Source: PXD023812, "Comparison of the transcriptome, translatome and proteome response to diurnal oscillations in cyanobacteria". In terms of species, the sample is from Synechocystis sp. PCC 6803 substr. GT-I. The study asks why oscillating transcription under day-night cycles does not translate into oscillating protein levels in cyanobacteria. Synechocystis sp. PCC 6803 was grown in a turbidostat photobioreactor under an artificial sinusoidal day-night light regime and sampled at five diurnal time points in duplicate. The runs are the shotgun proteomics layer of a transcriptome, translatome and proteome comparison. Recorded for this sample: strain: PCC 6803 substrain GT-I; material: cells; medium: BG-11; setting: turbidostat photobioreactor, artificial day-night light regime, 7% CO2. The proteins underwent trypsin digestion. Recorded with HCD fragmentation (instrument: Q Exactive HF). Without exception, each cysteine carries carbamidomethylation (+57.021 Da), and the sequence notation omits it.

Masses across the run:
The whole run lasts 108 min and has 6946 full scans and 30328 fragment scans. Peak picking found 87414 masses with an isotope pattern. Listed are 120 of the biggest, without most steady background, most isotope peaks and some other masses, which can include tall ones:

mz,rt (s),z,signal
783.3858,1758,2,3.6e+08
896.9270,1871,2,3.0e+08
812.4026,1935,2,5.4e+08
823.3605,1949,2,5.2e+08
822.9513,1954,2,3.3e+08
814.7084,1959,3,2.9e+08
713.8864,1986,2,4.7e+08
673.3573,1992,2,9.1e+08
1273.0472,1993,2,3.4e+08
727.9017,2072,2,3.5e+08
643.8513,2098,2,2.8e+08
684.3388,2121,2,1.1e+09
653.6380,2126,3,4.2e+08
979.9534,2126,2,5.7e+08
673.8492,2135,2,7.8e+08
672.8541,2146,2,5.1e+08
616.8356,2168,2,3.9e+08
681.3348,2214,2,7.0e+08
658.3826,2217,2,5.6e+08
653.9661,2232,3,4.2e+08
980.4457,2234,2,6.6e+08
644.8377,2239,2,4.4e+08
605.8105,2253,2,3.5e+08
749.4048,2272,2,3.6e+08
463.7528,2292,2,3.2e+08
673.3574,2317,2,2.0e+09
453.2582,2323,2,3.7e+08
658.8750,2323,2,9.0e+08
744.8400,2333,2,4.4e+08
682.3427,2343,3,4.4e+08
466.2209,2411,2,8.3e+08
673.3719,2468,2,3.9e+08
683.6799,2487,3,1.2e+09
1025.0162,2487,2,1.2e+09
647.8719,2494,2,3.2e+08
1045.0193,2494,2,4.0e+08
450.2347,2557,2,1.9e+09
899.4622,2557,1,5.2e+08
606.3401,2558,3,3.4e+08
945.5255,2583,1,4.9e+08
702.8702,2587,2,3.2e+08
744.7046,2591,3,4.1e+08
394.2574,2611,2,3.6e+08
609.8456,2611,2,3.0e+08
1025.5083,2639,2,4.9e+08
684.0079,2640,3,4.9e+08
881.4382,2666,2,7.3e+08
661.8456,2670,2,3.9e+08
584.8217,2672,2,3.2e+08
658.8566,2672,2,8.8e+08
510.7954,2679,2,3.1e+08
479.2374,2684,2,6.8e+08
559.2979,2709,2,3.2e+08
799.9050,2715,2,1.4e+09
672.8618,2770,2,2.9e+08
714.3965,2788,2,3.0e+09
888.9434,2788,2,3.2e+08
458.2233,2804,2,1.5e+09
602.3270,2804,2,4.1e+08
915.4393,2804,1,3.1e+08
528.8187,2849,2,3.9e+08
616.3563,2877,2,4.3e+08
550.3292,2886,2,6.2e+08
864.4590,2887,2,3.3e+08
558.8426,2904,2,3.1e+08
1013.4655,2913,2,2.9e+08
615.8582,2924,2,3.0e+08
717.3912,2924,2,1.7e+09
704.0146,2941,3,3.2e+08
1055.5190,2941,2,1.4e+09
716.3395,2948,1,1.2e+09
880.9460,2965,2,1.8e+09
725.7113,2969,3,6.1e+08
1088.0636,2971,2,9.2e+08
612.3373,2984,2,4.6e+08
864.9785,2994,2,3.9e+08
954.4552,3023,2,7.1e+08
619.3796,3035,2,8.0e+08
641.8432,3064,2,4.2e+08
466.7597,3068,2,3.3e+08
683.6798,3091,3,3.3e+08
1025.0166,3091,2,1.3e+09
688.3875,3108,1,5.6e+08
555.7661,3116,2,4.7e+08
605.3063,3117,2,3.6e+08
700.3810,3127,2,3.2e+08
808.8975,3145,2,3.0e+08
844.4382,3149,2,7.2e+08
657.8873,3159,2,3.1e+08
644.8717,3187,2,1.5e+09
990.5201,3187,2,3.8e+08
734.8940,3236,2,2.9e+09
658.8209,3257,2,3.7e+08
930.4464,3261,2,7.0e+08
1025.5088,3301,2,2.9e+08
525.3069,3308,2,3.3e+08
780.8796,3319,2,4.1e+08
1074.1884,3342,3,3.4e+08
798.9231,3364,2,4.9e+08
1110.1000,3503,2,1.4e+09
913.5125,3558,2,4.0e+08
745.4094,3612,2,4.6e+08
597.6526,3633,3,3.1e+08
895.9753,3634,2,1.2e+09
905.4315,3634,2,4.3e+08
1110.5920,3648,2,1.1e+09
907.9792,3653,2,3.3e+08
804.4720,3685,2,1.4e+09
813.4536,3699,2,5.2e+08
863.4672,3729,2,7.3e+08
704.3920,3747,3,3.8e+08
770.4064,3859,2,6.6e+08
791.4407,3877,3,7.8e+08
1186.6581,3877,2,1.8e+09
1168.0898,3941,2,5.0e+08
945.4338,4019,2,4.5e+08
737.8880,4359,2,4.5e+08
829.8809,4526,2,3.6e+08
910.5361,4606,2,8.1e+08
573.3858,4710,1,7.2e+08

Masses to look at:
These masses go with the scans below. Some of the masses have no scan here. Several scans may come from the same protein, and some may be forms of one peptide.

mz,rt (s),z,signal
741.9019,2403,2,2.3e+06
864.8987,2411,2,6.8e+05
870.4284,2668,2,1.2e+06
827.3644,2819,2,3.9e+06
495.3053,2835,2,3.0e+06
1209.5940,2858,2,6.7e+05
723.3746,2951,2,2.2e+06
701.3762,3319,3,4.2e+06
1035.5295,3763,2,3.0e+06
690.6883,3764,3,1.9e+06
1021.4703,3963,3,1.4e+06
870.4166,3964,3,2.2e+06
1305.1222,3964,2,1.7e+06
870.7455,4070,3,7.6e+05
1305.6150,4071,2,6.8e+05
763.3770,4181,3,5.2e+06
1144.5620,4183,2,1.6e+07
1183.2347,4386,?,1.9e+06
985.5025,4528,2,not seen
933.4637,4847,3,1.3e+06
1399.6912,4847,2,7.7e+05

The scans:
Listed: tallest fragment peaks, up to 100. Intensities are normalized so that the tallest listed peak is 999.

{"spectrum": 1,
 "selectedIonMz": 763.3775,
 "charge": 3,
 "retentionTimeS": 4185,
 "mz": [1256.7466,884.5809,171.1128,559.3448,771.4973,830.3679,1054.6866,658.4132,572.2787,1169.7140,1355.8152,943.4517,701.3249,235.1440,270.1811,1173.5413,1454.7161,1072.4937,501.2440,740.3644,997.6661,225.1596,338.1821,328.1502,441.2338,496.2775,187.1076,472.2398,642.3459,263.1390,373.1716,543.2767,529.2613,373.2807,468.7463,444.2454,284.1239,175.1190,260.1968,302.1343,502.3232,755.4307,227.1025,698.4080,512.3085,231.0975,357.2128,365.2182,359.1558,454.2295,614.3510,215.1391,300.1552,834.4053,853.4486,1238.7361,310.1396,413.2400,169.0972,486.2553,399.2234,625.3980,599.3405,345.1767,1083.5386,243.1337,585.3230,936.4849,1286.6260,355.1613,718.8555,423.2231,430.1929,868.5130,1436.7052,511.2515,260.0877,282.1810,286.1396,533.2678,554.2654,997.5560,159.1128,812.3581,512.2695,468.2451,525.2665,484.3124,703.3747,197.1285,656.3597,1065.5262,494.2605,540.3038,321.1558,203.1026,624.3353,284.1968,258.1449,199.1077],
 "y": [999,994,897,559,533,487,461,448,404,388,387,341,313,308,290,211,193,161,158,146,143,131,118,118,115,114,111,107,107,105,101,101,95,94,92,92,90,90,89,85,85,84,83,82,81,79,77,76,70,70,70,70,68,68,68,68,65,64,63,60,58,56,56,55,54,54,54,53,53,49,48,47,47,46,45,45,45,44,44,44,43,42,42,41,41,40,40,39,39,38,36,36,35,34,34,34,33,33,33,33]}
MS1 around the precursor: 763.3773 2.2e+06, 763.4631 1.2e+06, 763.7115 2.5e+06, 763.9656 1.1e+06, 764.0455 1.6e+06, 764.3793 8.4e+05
Proposed sequence: YVPETLMPALTELEEAYYR - 99%
Ions assigned:
ion	m/z
y1	175.1190
y2	338.1821
y3	501.2440
y4	572.2787
y5	701.3249
y6	830.3679
y7	943.4517
y8	1072.4937
y9	1173.5413
y10	1286.6260
y12	1454.7161
b2	263.1390
b7	834.4053
y2-NH3	321.1558
y6-H2O	812.3581
y12-H2O	1436.7052
y12-H2O++	718.8555
a2	235.1440
int. PAL	282.1810
int. PET-H2O	310.1396
int. PET	328.1502
int. PETL	441.2338
int. PALTE	512.2695
Probably co-isolated: AVVSDGILLVGELLK/2 at m/z 763.46, with b2 171.1128, y2 260.1968, b3 270.1811, b4 357.2128, y3 373.2807, b5 472.2398, y4 502.3232, b6 529.2613, y5 559.3448, b7 642.3459, y6 658.4132, b8 755.4307, y7 771.4973, b9 868.5130, y8 884.5809, y9 997.6661, y10 1054.6866, y11 1169.7140, y12 1256.7466, y13 1355.8152

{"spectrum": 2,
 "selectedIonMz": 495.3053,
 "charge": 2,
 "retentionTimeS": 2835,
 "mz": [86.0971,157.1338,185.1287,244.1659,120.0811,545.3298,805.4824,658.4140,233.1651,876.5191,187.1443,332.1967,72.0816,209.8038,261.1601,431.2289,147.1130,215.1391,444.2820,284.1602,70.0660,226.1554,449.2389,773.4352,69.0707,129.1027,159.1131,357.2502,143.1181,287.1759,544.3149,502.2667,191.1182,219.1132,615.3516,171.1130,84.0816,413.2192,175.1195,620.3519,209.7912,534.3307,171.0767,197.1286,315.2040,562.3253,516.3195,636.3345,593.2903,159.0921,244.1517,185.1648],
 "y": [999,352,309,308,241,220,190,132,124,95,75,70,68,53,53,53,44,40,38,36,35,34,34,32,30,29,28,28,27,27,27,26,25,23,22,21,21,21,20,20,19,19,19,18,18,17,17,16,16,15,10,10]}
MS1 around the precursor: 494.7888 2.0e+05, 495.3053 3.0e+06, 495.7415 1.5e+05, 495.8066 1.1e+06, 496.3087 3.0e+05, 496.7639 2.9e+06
Proposed sequence: IAFITSLPK - 99%
Ions assigned:
ion	m/z
y1	147.1130
y2	244.1659
y3	357.2502
y4	444.2820
y5	545.3298
y6	658.4140
y7	805.4824
y8	876.5191
b2	185.1287
b3	332.1967
y1-H2O	129.1027
y2-H2O	226.1554
b6-H2O	615.3516
a2	157.1338
int. IT-CO	187.1443
int. AF-CO	191.1182
int. IT-H2O	197.1286
int. IT	215.1391
int. AF	219.1132
int. FI-CO	233.1651
int. FI	261.1601
int. FITS	449.2389
imm. P	70.0660
imm. K-NH3	84.0816
imm. L/I	86.0971
imm. F	120.0811

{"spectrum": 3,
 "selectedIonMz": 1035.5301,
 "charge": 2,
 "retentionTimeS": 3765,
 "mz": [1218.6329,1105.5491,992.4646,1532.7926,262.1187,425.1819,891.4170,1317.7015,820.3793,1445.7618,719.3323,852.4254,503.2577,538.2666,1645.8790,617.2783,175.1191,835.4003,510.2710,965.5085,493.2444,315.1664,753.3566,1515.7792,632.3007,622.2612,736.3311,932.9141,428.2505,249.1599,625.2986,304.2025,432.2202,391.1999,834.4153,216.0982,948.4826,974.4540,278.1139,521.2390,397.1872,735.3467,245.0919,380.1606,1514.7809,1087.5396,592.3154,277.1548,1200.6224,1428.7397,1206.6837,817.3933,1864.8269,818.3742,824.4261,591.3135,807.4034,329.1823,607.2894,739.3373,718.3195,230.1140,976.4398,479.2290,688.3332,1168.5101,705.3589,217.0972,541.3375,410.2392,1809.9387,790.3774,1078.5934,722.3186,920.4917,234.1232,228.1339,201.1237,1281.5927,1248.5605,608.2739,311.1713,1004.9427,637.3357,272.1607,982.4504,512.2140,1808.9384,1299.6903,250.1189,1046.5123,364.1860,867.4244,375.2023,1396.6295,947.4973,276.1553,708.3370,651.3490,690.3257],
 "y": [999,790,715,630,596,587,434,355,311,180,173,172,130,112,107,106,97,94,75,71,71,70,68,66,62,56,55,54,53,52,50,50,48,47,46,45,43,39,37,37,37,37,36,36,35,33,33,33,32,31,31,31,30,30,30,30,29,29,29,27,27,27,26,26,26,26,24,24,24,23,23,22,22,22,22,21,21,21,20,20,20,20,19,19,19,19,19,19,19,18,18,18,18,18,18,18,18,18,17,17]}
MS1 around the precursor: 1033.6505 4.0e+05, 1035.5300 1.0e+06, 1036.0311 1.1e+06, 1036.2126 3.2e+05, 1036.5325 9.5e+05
Proposed sequence: FNYISQVILTATSEAQER - 99%
Ions assigned:
ion	m/z
y1	175.1191
y3	432.2202
y4	503.2577
y5	632.3007
y6	719.3323
y7	820.3793
y8	891.4170
y9	992.4646
y10	1105.5491
y11	1218.6329
y12	1317.7015
y13	1445.7618
y14	1532.7926
y15	1645.8790
y16	1808.9384
b2	262.1187
b3	425.1819
b4	538.2666
b5	625.2986
b6	753.3566
b7	852.4254
b8	965.5085
b9	1078.5934
y9-H2O	974.4540
y10-H2O	1087.5396
y11-H2O	1200.6224
y12-H2O	1299.6903
y13-NH3	1428.7397
y14-H2O	1514.7809
y14-NH3	1515.7792
b2-NH3	245.0919
b4-NH3	521.2390
b5-H2O	607.2894
b5-NH3	608.2739
b6-H2O	735.3467
b6-NH3	736.3311
b7-H2O	834.4153
b7-NH3	835.4003
b8-H2O	947.4973
b8-NH3	948.4826
a2	234.1232
a3	397.1872
a4	510.2710
a7	824.4261
int. IS	201.1237
int. SQ	216.0982
int. QV	228.1339
int. YI-CO	249.1599
int. NY-CO	250.1189
int. YI	277.1548
int. NY	278.1139
int. ISQ-H2O	311.1713
int. SQV	315.1664
int. ISQ	329.1823
int. YIS	364.1860
int. NYI	391.1999
int. ISQV	428.2505
y16 isotope	1809.9387
Probably co-isolated: GLTQVLSLATLGSPGDAQDLADDLHPEDEK/3 at m/z 1035.84, with b3 272.1607, y2 276.1553, y5 617.2783, y7 867.4244, y8 982.4504, y10 1168.5101, y11 1281.5927, y12 1396.6295, y17 1864.8269

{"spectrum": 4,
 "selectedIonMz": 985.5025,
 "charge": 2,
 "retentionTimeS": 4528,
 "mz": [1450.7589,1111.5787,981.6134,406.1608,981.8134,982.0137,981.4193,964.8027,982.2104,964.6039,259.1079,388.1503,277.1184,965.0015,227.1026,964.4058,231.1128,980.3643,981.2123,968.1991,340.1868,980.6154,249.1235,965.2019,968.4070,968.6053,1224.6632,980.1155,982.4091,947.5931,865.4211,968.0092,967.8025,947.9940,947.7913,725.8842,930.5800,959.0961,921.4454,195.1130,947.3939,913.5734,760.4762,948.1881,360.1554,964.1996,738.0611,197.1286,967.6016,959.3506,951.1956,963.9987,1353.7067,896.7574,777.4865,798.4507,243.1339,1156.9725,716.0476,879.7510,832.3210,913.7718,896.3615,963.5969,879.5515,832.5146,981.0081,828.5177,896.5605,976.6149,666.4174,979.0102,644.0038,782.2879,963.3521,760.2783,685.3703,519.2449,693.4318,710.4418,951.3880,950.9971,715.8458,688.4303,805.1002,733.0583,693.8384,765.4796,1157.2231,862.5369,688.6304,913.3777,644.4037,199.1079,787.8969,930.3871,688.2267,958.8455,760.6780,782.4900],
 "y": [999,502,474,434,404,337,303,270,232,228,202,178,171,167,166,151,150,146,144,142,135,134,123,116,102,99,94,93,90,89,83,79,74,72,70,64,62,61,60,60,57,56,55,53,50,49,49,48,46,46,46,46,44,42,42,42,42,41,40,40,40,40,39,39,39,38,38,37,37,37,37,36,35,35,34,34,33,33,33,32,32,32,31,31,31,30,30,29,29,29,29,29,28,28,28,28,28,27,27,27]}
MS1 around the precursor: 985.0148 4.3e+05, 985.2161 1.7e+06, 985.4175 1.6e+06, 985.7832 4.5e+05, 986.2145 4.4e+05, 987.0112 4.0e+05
Proposed sequence: EFEIPELPSEIYSIFR isolated at M+1 - 99%
Ions assigned:
ion	m/z
y5	685.3703
y6	798.4507
y9	1111.5787
y10	1224.6632
y11	1353.7067
y12	1450.7589
y12++	725.8842
b2	277.1184
b3	406.1608
b4	519.2449
b2-H2O	259.1079
b3-H2O	388.1503
a2	249.1235
int. EIP	340.1868

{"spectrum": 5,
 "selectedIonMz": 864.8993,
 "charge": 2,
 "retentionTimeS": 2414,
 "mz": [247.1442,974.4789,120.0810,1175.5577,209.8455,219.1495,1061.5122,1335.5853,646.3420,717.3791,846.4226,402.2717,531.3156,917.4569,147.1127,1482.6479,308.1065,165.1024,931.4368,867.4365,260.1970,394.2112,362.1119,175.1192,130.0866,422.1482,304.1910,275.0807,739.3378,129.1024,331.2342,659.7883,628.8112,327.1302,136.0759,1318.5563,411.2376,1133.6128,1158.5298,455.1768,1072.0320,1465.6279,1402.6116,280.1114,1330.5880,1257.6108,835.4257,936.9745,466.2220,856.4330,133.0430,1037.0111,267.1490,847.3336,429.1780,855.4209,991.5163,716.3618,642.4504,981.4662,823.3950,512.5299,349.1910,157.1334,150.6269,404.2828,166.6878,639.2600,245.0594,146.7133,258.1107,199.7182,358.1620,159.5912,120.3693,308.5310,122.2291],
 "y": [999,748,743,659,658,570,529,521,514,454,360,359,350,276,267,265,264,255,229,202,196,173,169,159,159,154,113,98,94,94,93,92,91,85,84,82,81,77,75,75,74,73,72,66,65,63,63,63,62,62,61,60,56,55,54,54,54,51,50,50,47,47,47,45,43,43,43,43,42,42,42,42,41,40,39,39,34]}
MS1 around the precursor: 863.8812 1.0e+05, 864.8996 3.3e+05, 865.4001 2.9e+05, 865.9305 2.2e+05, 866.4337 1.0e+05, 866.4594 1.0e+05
Proposed sequence: VFFCNSGAEAN[Deamidated]EAAIK - 99%
Ions assigned:
ion	m/z
y1	147.1127
y2	260.1970
y3	331.2342
y4	402.2717
y5	531.3156
y6	646.3420
y7	717.3791
y8	846.4226
y9	917.4569
y10	974.4789
y11	1061.5122
y12	1175.5577
y13	1335.5853
y14	1482.6479
b2	247.1442
b3	394.2112
y1-H2O	129.1024
y1-NH3	130.0866
y12-NH3	1158.5298
y13-NH3	1318.5563
y13-NH3++	659.7883
y14-NH3	1465.6279
a2	219.1495
int. GAE	258.1107
int. CN	275.0807
int. FC-CO	280.1114
int. FC	308.1065
int. CNS	362.1119
int. FCN	422.1482
int. FFC	455.1768
imm. F	120.0810
imm. C(cam)	133.0430

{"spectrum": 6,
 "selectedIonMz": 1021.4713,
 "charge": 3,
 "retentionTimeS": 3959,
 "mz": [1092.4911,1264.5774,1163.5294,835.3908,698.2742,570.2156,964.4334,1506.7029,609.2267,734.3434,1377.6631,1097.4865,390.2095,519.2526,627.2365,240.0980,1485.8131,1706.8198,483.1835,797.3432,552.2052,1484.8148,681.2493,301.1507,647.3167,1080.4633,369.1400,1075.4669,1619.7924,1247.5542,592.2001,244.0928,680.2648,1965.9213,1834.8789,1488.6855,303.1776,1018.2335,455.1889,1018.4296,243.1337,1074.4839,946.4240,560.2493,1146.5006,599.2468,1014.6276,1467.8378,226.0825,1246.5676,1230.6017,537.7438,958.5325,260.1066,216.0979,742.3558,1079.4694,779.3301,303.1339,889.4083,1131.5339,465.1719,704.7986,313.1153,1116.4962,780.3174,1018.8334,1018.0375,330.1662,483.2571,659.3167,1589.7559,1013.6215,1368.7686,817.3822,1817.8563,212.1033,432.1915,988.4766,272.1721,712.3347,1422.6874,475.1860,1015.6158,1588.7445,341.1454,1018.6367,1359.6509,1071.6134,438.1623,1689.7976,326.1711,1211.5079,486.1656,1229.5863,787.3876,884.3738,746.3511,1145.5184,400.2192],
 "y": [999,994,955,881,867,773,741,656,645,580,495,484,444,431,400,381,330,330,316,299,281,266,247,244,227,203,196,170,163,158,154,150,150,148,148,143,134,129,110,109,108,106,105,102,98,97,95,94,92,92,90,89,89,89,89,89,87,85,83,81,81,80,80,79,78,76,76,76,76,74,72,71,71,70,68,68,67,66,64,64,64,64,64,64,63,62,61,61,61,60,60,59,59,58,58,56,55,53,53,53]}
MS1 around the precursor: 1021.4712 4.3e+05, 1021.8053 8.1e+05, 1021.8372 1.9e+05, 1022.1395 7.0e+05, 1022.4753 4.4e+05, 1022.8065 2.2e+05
Proposed sequence: [Gln->pyro-Glu]-QQENSGAVSNVMQSIELTAQETSQESQR - 99%
Ions assigned:
ion	m/z
y2	303.1776
y3	390.2095
y4	519.2526
y5	647.3167
y6	734.3434
y7	835.3908
y8	964.4334
y9	1092.4911
y10	1163.5294
y11	1264.5774
y12	1377.6631
y13	1506.7029
y14	1619.7924
y15	1706.8198
y16	1834.8789
y17	1965.9213
b2	240.0980
b3	369.1400
b4	483.1835
b5	570.2156
b6	627.2365
b7	698.2742
b8	797.3432
b9	884.3738
b11	1097.4865
y7-H2O	817.3822
y8-H2O	946.4240
y9-H2O	1074.4839
y9-NH3	1075.4669
y9-H2O++	537.7438
y10-H2O	1145.5184
y10-NH3	1146.5006
y11-H2O	1246.5676
y11-NH3	1247.5542
y12-H2O	1359.6509
y13-H2O	1488.6855
y15-NH3	1689.7976
y16-NH3	1817.8563
b4-H2O	465.1719
b5-H2O	552.2052
b6-H2O	609.2267
b7-H2O	680.2648
b7-NH3	681.2493
b8-H2O	779.3301
b8-NH3	780.3174
b11-H2O	1079.4694
b11-NH3	1080.4633
b12-NH3	1211.5079
a2	212.1033
a3	341.1454
a4	455.1889
a6	599.2468
int. QS	216.0979
int. EN-H2O	226.0825
int. IE	243.1337
int. EN	244.0928
int. MQ	260.1066
int. VSN	301.1507
int. SIE	330.1662
int. VSNV	400.2192
int. SNVM	432.1915

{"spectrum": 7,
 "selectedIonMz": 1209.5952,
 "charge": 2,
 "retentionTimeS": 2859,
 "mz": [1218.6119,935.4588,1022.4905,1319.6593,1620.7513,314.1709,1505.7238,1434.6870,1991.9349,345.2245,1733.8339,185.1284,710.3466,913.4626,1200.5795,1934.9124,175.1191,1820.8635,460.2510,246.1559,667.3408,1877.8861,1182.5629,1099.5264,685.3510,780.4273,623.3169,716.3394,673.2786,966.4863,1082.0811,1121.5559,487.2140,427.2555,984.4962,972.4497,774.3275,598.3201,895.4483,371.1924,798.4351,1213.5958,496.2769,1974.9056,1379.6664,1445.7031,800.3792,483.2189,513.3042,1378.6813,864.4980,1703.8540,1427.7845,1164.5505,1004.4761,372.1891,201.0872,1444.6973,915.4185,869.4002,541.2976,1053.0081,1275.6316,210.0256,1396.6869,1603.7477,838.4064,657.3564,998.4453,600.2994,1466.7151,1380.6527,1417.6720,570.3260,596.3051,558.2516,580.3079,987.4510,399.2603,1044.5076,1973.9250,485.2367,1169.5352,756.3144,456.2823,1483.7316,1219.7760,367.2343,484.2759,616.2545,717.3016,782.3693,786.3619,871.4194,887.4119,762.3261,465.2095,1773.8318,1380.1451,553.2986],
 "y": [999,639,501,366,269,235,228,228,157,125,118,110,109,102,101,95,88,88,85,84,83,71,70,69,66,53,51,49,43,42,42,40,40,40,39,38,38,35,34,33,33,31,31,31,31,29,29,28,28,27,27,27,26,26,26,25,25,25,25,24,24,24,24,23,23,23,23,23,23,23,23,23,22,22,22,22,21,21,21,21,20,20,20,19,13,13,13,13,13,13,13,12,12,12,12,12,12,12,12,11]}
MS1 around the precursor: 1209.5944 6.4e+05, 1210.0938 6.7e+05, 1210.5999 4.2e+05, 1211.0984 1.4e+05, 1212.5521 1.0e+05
Proposed sequence: LAELGGGSLDADTPVSPQSYDVAR - 99%
Ions assigned:
ion	m/z
y1	175.1191
y2	246.1559
y3	345.2245
y4	460.2510
y5	623.3169
y6	710.3466
y7	838.4064
y8	935.4588
y9	1022.4905
y10	1121.5559
y11	1218.6119
y12	1319.6593
y13	1434.6870
y14	1505.7238
y15	1620.7513
y16	1733.8339
y17	1820.8635
y18	1877.8861
y19	1934.9124
y20	1991.9349
y21++	1053.0081
b2	185.1284
b3	314.1709
b4	427.2555
b5	484.2759
b6	541.2976
b7	598.3201
b8	685.3510
b9	798.4351
b10	913.4626
b11	984.4962
b12	1099.5264
b13	1200.5795
b15	1396.6869
b16	1483.7316
y9-H2O	1004.4761
y13-NH3	1417.6720
y20-H2O	1973.9250
y20-NH3	1974.9056
y21-NH3++	1044.5076
b7-H2O	580.3079
b8-H2O	667.3408
b9-H2O	780.4273
b10-H2O	895.4483
b11-H2O	966.4863
b13-H2O	1182.5629
b15-H2O	1378.6813
a4	399.2603
a5	456.2823
a6	513.3042
a7	570.3260
a8	657.3564
int. AE	201.0872
int. AELG	371.1924
int. PVSPQS	596.3051

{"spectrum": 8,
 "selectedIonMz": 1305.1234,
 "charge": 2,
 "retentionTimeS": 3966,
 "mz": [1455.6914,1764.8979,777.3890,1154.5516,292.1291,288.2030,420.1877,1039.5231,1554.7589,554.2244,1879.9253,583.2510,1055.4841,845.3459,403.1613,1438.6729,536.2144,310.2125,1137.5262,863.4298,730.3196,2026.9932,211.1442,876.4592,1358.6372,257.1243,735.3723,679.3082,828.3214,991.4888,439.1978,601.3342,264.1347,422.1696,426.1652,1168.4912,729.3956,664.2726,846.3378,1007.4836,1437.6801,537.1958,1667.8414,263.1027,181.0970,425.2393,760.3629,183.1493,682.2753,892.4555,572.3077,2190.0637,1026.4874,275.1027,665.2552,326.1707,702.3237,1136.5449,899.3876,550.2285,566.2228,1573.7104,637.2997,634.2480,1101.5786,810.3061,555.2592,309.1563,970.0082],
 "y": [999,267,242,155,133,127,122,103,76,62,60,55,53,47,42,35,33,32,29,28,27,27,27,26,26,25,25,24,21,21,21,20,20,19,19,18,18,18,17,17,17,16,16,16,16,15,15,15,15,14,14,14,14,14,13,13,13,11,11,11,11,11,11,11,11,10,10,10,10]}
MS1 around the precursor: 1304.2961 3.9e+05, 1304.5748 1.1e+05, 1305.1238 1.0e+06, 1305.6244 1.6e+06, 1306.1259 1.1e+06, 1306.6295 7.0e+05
Proposed sequence: YQQYFDPLVPGFDYVPYNDIR - 99%
Ions assigned:
ion	m/z
y2	288.2030
y6	777.3890
y7	876.4592
y8	1039.5231
y11	1358.6372
y13	1554.7589
y14	1667.8414
y15	1764.8979
y16	1879.9253
y17	2026.9932
y18	2190.0637
b2	292.1291
b3	420.1877
b4	583.2510
b5	730.3196
b6	845.3459
b8	1055.4841
b9	1154.5516
b12	1455.6914
y6-NH3	760.3629
b2-NH3	275.1027
b3-NH3	403.1613
b4-NH3	566.2228
b6-NH3	828.3214
b9-H2O	1136.5449
b9-NH3	1137.5262
b12-H2O	1437.6801
b12-NH3	1438.6729
a2	264.1347
a4	555.2592
a5	702.3237
int. PL-CO	183.1493
int. PL	211.1442
int. QQ	257.1243
int. FD	263.1027
int. PLV	310.2125
int. DPL	326.1707
int. DPLV	425.2393
int. YFD	426.1652
int. QYF	439.1978
int. QYFD	554.2244
int. PGFDYV	679.3082

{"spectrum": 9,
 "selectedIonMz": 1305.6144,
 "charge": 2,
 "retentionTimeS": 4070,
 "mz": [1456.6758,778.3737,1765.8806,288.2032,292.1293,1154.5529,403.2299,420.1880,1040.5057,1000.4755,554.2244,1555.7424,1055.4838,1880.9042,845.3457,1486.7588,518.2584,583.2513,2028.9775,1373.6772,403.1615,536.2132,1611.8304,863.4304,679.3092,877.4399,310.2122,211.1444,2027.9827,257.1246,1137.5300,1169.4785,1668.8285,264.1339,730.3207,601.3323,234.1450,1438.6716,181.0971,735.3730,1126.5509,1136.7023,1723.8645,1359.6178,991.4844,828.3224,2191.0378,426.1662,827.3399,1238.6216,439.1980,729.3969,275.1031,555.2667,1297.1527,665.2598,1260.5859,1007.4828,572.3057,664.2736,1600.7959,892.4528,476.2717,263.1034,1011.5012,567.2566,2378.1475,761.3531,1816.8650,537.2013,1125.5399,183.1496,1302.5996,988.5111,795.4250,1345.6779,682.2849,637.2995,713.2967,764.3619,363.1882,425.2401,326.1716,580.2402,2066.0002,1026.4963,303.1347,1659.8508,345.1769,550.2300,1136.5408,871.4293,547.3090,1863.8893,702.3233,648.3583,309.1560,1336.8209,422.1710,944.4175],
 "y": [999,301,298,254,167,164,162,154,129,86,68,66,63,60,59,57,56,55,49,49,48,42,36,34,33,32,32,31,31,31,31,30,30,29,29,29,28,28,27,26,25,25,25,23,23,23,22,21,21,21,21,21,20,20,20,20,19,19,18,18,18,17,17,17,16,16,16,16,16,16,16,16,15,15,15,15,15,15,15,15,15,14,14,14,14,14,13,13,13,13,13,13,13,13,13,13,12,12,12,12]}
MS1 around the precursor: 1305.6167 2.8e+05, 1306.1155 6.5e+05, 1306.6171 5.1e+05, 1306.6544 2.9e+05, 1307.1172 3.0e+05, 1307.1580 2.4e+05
Compared with scan 8, the neutral mass is about 0.98 Da heavier. Shared peaks include that scan's b2, b3, b4, b5, b6, b8, b9 and y2. Shifted by that mass: scan 8's y6 to 778.3737, y7 to 877.4399, y8 to 1040.5057, y11 to 1359.6178, y13 to 1555.7424.
Proposed sequence: YQQYFDPLVPGFDYVPYN[Deamidated]DIR - 99%
Ions assigned:
ion	m/z
y2	288.2032
y3	403.2299
y4	518.2584
y6	778.3737
y7	877.4399
y8	1040.5057
y10	1302.5996
y11	1359.6178
y12	1456.6758
y13	1555.7424
y14	1668.8285
y15	1765.8806
y16	1880.9042
y17	2027.9827
y18	2191.0378
b2	292.1293
b3	420.1880
b4	583.2513
b5	730.3207
b6	845.3457
b8	1055.4838
b9	1154.5529
y6-NH3	761.3531
y16-NH3	1863.8893
b2-NH3	275.1031
b3-NH3	403.1615
b5-NH3	713.2967
b6-H2O	827.3399
b6-NH3	828.3224
b9-H2O	1136.5408
b9-NH3	1137.5300
b12-NH3	1438.6716
a2	264.1339
a5	702.3233
a9	1126.5509
int. PL-CO	183.1496
int. PL	211.1444
int. QQ	257.1246
int. FD	263.1034
int. PLV	310.2122
int. DPL	326.1716
int. DPLV	425.2401
int. YFD	426.1662
int. QYF	439.1980
int. QYFD	554.2244
int. QQYF	567.2566
int. PGFDY	580.2402
int. PGFDYV	679.3092
y17 isotope	2028.9775

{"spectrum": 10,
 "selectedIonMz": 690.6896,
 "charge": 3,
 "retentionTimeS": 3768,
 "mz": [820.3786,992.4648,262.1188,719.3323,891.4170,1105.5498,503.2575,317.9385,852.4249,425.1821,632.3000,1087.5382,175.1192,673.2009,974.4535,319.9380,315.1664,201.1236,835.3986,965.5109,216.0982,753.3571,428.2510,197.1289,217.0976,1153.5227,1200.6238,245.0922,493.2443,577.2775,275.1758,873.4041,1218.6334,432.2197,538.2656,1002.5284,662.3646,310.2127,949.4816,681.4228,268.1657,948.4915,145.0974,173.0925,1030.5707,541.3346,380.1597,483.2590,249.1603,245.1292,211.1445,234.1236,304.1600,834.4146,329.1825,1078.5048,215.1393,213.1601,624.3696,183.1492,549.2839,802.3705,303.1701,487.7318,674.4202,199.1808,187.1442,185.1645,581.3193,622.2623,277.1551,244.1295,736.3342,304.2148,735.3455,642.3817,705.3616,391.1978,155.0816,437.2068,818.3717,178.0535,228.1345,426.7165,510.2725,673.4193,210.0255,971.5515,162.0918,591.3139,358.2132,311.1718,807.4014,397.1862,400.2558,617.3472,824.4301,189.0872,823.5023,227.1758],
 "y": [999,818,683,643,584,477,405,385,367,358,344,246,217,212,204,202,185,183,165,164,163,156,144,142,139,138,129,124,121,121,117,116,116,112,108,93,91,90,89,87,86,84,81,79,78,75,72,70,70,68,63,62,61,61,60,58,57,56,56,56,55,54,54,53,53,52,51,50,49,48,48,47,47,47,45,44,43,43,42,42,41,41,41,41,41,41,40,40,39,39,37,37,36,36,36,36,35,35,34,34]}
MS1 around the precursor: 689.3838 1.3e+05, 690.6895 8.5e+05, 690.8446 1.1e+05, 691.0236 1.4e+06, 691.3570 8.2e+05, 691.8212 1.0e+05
Same neutral mass as scan 3, at another charge and at about the same time. Shared peaks include scan 3's y4, y5, y6, y7, y8, y9, y10 and y11.
Proposed sequence: FNYISQVILTATSEAQER - 99%
Ions assigned:
ion	m/z
y1	175.1192
y2	304.1600
y3	432.2197
y4	503.2575
y5	632.3000
y6	719.3323
y7	820.3786
y8	891.4170
y9	992.4648
y10	1105.5498
y11	1218.6334
b2	262.1188
b3	425.1821
b4	538.2656
b6	753.3571
b7	852.4249
b8	965.5109
y7-H2O	802.3705
y8-H2O	873.4041
y8-H2O++	437.2068
y9-H2O	974.4535
y9-H2O++	487.7318
y10-H2O	1087.5382
y11-H2O	1200.6238
b2-NH3	245.0922
b6-H2O	735.3455
b6-NH3	736.3342
b7-H2O	834.4146
b7-NH3	835.3986
b8-NH3	948.4915
a2	234.1236
a3	397.1862
a4	510.2725
a7	824.4301
int. TA-CO	145.0974
int. TA-H2O	155.0816
int. TA	173.0925
int. VI-CO	185.1645
int. LT-CO	187.1442
int. TS	189.0872
int. LT-H2O	197.1289
int. IL-CO	199.1808
int. IS	201.1236
int. VI	213.1601
int. LT	215.1393
int. SQ	216.0982
int. IL	227.1758
int. QV	228.1345
int. YI-CO	249.1603
int. YI	277.1551
int. ISQ-H2O	311.1718
int. SQV	315.1664
int. ISQ	329.1825
int. NYI	391.1978
int. ISQV	428.2510

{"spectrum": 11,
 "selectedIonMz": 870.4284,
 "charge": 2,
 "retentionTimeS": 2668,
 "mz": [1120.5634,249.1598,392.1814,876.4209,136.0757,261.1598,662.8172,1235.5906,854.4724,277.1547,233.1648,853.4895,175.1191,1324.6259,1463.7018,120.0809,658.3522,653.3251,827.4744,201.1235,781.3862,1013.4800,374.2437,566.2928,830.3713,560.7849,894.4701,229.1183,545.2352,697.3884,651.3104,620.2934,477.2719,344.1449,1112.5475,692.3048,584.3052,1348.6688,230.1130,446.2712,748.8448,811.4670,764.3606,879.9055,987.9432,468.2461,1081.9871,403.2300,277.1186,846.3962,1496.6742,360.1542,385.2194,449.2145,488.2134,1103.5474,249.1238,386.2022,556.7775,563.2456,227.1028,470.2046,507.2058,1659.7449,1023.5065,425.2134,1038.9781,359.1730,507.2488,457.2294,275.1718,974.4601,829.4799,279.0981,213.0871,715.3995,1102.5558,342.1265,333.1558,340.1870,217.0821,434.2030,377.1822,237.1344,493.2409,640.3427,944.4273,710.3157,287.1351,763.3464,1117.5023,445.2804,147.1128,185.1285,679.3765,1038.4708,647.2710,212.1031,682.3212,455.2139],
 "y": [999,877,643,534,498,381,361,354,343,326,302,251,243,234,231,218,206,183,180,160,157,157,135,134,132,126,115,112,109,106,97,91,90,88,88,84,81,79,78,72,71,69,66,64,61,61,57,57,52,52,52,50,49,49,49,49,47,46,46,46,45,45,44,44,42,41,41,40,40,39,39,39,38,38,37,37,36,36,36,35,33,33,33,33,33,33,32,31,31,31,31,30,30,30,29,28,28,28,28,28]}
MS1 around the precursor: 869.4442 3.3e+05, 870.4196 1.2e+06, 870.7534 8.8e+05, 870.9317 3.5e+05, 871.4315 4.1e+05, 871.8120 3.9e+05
Proposed sequence: YIDIDPEIQSYQQK - 99%
Ions assigned:
ion	m/z
y1	147.1128
y2	275.1718
y3	403.2300
y4	566.2928
y5	653.3251
y6	781.3862
y7	894.4701
y8	1023.5065
y9	1120.5634
y9++	560.7849
y10	1235.5906
y11	1348.6688
y12	1463.7018
b2	277.1547
b3	392.1814
b5	620.2934
b7	846.3962
y3-H2O	385.2194
y3-NH3	386.2022
y6-NH3	764.3606
y9-H2O	1102.5558
a2	249.1598
int. ID-CO	201.1235
int. DP	213.0871
int. PE	227.1028
int. ID	229.1183
int. PEI	340.1870
int. DID	344.1449
int. IDPE	455.2139
int. IDID	457.2294
int. PEIQ	468.2461
imm. Y	136.0757

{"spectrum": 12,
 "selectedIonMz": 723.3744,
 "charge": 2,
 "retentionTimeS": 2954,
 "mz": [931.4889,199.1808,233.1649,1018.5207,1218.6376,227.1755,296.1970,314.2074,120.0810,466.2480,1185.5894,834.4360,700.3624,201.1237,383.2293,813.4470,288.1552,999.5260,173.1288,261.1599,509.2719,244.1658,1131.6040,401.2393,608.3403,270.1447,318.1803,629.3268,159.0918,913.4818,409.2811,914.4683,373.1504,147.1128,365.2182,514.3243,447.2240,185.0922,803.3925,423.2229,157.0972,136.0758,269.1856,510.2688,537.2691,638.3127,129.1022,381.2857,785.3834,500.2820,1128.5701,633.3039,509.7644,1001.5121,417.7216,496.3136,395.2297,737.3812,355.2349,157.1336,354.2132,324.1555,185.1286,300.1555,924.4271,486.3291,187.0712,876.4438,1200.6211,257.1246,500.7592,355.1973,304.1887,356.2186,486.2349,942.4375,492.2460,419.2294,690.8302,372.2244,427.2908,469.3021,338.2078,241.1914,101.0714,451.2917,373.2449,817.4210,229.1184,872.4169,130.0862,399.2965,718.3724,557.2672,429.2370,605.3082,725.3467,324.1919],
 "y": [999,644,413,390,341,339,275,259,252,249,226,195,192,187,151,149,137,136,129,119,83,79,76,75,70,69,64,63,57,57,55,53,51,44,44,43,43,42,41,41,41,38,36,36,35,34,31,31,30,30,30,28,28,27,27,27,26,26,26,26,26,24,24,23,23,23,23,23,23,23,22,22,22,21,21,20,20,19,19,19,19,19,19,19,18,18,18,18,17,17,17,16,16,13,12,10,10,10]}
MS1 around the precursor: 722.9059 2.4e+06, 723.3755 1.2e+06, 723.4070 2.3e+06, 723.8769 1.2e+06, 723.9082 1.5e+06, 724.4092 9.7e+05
Proposed sequence: FIGEWLAEQQPK - 99%
Ions assigned:
ion	m/z
y1	147.1128
y2	244.1658
y3	372.2244
y4	500.2820
y5	629.3268
y6	700.3624
y7	813.4470
y8	999.5260
y9	1128.5701
y10	1185.5894
b2	261.1599
b3	318.1803
b4	447.2240
b5	633.3039
b7	817.4210
y1-H2O	129.1022
y1-NH3	130.0862
y3-H2O	354.2132
y3-NH3	355.1973
a2	233.1649
a4	419.2294
a5	605.3082
int. IGE	300.1555
int. GEW	373.1504
int. IGEW	486.2349
imm. Q	101.0714
imm. F	120.0810
imm. W	159.0918
Probably co-isolated: LISLSPPEVNTFK/2 at m/z 722.91, with b2 227.1755, b3 314.2074, y3 395.2297, b4 427.2908, y4 509.2719, b5 514.3243, y5 608.3403, y6 737.3812, y7 834.4360, y8 931.4889, y9 1018.5207, y10 1131.6040, y11 1218.6376

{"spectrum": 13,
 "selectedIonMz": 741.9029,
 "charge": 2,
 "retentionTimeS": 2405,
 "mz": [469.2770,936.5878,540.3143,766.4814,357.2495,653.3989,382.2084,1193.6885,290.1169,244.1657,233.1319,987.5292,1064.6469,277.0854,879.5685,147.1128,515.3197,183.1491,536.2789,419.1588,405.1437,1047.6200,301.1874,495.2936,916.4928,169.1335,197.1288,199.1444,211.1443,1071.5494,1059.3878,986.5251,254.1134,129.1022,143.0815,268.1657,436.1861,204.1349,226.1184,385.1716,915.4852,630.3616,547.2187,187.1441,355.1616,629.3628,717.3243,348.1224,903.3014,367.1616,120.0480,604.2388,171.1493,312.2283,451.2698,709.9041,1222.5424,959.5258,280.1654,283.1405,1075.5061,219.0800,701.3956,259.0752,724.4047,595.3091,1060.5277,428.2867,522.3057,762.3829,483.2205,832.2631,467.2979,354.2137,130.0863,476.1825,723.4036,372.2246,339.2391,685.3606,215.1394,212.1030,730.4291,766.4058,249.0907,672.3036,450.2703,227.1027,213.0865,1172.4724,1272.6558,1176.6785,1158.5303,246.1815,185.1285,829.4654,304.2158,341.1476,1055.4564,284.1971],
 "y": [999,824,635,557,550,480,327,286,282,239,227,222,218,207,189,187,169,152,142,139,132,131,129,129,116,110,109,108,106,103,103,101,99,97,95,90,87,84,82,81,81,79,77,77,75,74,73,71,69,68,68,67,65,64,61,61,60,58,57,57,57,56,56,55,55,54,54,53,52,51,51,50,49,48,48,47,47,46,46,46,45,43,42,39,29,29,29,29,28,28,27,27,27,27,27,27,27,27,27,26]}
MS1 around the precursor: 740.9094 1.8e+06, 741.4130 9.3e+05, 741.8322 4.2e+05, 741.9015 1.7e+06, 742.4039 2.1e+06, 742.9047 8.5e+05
Proposed sequence: AAM[Oxidation]EQGLLLAPAGPK - 99%
Ions assigned:
ion	m/z
y1	147.1128
y2	244.1657
y3	301.1874
y4	372.2246
y5	469.2770
y6	540.3143
y7	653.3989
y8	766.4814
y9	879.5685
y10	936.5878
y11	1064.6469
y12	1193.6885
b2	143.0815
b3	290.1169
b4	419.1588
b5	547.2187
b6	604.2388
b7	717.3243
y1-H2O	129.1022
y1-NH3	130.0863
y4-H2O	354.2137
y11-NH3	1047.6200
b3-CH4SO	226.1184
b4-CH4SO	355.1616
b5-CH4SO	483.2205
b8-CH4SO	766.4058
precursor-CH4SO++	709.9041
int. LA	185.1285
int. AM[Oxidation]	219.0800
int. M[Oxidation]E-CO	249.0907
int. M[Oxidation]E-H2O	259.0752
int. M[Oxidation]E	277.0854
int. GLL	284.1971
int. AM[Oxidation]E	348.1224
int. M[Oxidation]EQ	405.1437
int. AM[Oxidation]EQ	476.1825

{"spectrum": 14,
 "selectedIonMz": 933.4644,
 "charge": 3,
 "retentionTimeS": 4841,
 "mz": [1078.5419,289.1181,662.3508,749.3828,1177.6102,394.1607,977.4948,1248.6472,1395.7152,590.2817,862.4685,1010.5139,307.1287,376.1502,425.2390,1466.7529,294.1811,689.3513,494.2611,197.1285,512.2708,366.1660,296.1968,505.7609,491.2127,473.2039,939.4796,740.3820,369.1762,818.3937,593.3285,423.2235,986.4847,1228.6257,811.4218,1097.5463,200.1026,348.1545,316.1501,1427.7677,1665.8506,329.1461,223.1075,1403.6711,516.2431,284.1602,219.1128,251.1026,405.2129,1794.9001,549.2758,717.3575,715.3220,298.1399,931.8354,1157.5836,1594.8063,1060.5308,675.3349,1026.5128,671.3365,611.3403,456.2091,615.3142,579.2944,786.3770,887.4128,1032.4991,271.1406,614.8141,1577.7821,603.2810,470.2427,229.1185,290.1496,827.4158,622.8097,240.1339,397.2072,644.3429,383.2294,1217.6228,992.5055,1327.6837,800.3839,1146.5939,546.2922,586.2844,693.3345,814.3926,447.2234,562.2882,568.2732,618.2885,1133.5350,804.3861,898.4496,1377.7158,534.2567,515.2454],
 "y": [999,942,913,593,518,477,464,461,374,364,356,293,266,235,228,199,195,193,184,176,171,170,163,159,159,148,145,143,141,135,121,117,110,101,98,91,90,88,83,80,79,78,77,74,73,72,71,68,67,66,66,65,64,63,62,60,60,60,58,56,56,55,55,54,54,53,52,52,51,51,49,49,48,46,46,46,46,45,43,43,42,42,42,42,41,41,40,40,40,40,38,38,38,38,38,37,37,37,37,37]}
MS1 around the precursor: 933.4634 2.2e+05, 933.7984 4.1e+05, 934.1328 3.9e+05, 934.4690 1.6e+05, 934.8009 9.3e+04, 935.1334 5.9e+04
Proposed sequence: [Acetyl]-TYSPVVESVEAQAFAVTDLSPAAEFK - 99%
Ions assigned:
ion	m/z
y2	294.1811
y3	423.2235
y4	494.2611
y6	662.3508
y7	749.3828
y8	862.4685
y9	977.4948
y10	1078.5419
y11	1177.6102
y12	1248.6472
y13	1395.7152
y14	1466.7529
y15	1594.8063
y16	1665.8506
y17	1794.9001
b2	307.1287
b3	394.1607
b4	491.2127
b5	590.2817
b6	689.3513
b7	818.3937
b10	1133.5350
b13	1403.6711
y3-H2O	405.2129
y6-H2O	644.3429
y10-H2O	1060.5308
y13-H2O	1377.7158
y15-NH3	1577.7821
b2-H2O	289.1181
b3-H2O	376.1502
b4-H2O	473.2039
b6-H2O	671.3365
b7-H2O	800.3839
b8-H2O	887.4128
b9-H2O	986.4847
a3	366.1660
a5	562.2882
int. PV	197.1285
int. AQ	200.1026
int. AF	219.1128
int. YS-CO	223.1075
int. VE	229.1185
int. PAA	240.1339
int. YS	251.1026
int. AQA	271.1406
int. SPV	284.1602
int. AFA	290.1496
int. PVV	296.1968
int. VES-H2O	298.1399
int. VES	316.1501
int. EAQ	329.1461
int. YSP	348.1545
int. PAAE	369.1762
int. SPVV	383.2294
int. PVVE	425.2390
int. YSPV	447.2234
int. PVVES	512.2708
int. PAAEF	516.2431
int. PVVESV	611.3403

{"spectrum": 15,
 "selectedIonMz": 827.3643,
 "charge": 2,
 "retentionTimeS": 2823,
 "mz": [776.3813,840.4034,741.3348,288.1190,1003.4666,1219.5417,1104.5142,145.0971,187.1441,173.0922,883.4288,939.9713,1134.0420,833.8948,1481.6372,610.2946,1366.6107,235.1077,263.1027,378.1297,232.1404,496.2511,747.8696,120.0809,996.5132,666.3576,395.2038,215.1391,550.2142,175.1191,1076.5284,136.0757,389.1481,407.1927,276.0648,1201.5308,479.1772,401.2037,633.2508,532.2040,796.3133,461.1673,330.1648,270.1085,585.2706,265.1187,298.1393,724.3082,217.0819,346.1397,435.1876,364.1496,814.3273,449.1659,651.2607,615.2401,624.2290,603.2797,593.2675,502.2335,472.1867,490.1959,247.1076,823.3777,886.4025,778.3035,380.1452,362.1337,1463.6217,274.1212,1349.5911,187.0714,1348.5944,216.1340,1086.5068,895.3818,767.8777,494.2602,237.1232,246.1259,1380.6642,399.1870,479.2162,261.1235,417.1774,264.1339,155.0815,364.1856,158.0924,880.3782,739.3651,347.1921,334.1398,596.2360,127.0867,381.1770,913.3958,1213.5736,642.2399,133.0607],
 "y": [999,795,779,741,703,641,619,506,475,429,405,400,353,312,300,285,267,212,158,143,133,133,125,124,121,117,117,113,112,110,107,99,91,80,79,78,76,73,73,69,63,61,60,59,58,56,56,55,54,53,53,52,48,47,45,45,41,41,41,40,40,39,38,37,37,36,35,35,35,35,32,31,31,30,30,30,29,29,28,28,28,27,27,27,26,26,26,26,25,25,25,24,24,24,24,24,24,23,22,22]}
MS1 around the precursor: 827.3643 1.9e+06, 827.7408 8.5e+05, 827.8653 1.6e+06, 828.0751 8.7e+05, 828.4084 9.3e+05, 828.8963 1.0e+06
Proposed sequence: TADFDTYVMNTYGR - 99%
Ions assigned:
ion	m/z
y1	175.1191
y2	232.1404
y3	395.2038
y4	496.2511
y5	610.2946
y6	741.3348
y7	840.4034
y8	1003.4666
y8++	502.2335
y9	1104.5142
y10	1219.5417
y11	1366.6107
y12	1481.6372
b2	173.0922
b3	288.1190
b4	435.1876
b5	550.2142
b6	651.2607
b7	814.3273
b8	913.3958
y1-NH3	158.0924
y5-NH3	593.2675
y6-NH3	724.3082
y7-NH3	823.3777
y9-H2O	1086.5068
y10-H2O	1201.5308
y11-H2O	1348.5944
y11-NH3	1349.5911
y12-H2O	1463.6217
b2-H2O	155.0815
b3-H2O	270.1085
b4-H2O	417.1774
b5-H2O	532.2040
b6-H2O	633.2508
b7-H2O	796.3133
b8-H2O	895.3818
a2	145.0971
a4	407.1927
int. AD	187.0714
int. DT	217.0819
int. DF-CO	235.1077
int. TY-CO	237.1232
int. TY-H2O	247.1076
int. DF	263.1027
int. TY	265.1187
int. ADF	334.1398
int. FDT-H2O	346.1397
int. DTY-H2O	362.1337
int. FDT	364.1496
int. TYV	364.1856
int. DFD	378.1297
int. DTY	380.1452
int. ADFD	449.1659
int. DFDT	479.1772
int. DTYV	479.2162
imm. F	120.0809
imm. Y	136.0757

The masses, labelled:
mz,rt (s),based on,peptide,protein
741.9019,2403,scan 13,AAM[Oxidation]EQGLLLAPAGPK,argD
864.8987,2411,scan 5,VFFCNSGAEAN[Deamidated]EAAIK,argD
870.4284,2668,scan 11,YIDIDPEIQSYQQK,Sll0441 protein (P74688)
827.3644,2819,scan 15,TADFDTYVMNTYGR,argD
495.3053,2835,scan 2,IAFITSLPK,Sll0441 protein (P74688)
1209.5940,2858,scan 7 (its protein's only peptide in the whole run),LAELGGGSLDADTPVSPQSYDVAR,slr0245 (rests on one peptide)
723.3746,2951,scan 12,FIGEWLAEQQPK,Slr1110 protein (P72764)
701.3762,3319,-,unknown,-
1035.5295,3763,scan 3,FNYISQVILTATSEAQER,mcpA
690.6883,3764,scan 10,FNYISQVILTATSEAQER,mcpA
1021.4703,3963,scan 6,[Gln->pyro-Glu]-QQENSGAVSNVMQSIELTAQETSQESQR,mcpA
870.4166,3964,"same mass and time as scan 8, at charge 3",YQQYFDPLVPGFDYVPYNDIR,argD
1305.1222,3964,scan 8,YQQYFDPLVPGFDYVPYNDIR,argD
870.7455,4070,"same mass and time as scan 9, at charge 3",YQQYFDPLVPGFDYVPYN[Deamidated]DIR,argD
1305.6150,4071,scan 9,YQQYFDPLVPGFDYVPYN[Deamidated]DIR,argD
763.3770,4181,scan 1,YVPETLMPALTELEEAYYR,trpB
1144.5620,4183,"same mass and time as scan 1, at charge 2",YVPETLMPALTELEEAYYR,trpB
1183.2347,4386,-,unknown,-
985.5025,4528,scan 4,EFEIPELPSEIYSIFR isolated at M+1,Sll0441 protein (P74688)
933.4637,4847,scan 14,[Acetyl]-TYSPVVESVEAQAFAVTDLSPAAEFK,argD
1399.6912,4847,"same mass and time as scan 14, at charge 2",[Acetyl]-TYSPVVESVEAQAFAVTDLSPAAEFK,argD

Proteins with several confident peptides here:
- Scans 2, 4 and 11: 3 peptides of Sll0441 protein (sll0441, P74688). These scans cover residues 217-246 and 426-434 of its 460 residues.
- Scans 3, 6 and 10: 2 peptides of Methyl-accepting chemotaxis protein (mcpA, P73008). These scans cover residues 512-529 and 815-842 of its 869 residues.
- Scans 5, 8, 9, 13, 14 and 15: 5 peptides of Acetylornithine aminotransferase (argD, P73133). These scans cover residues 2-41, 120-135, 176-196 and 385-399 of its 429 residues.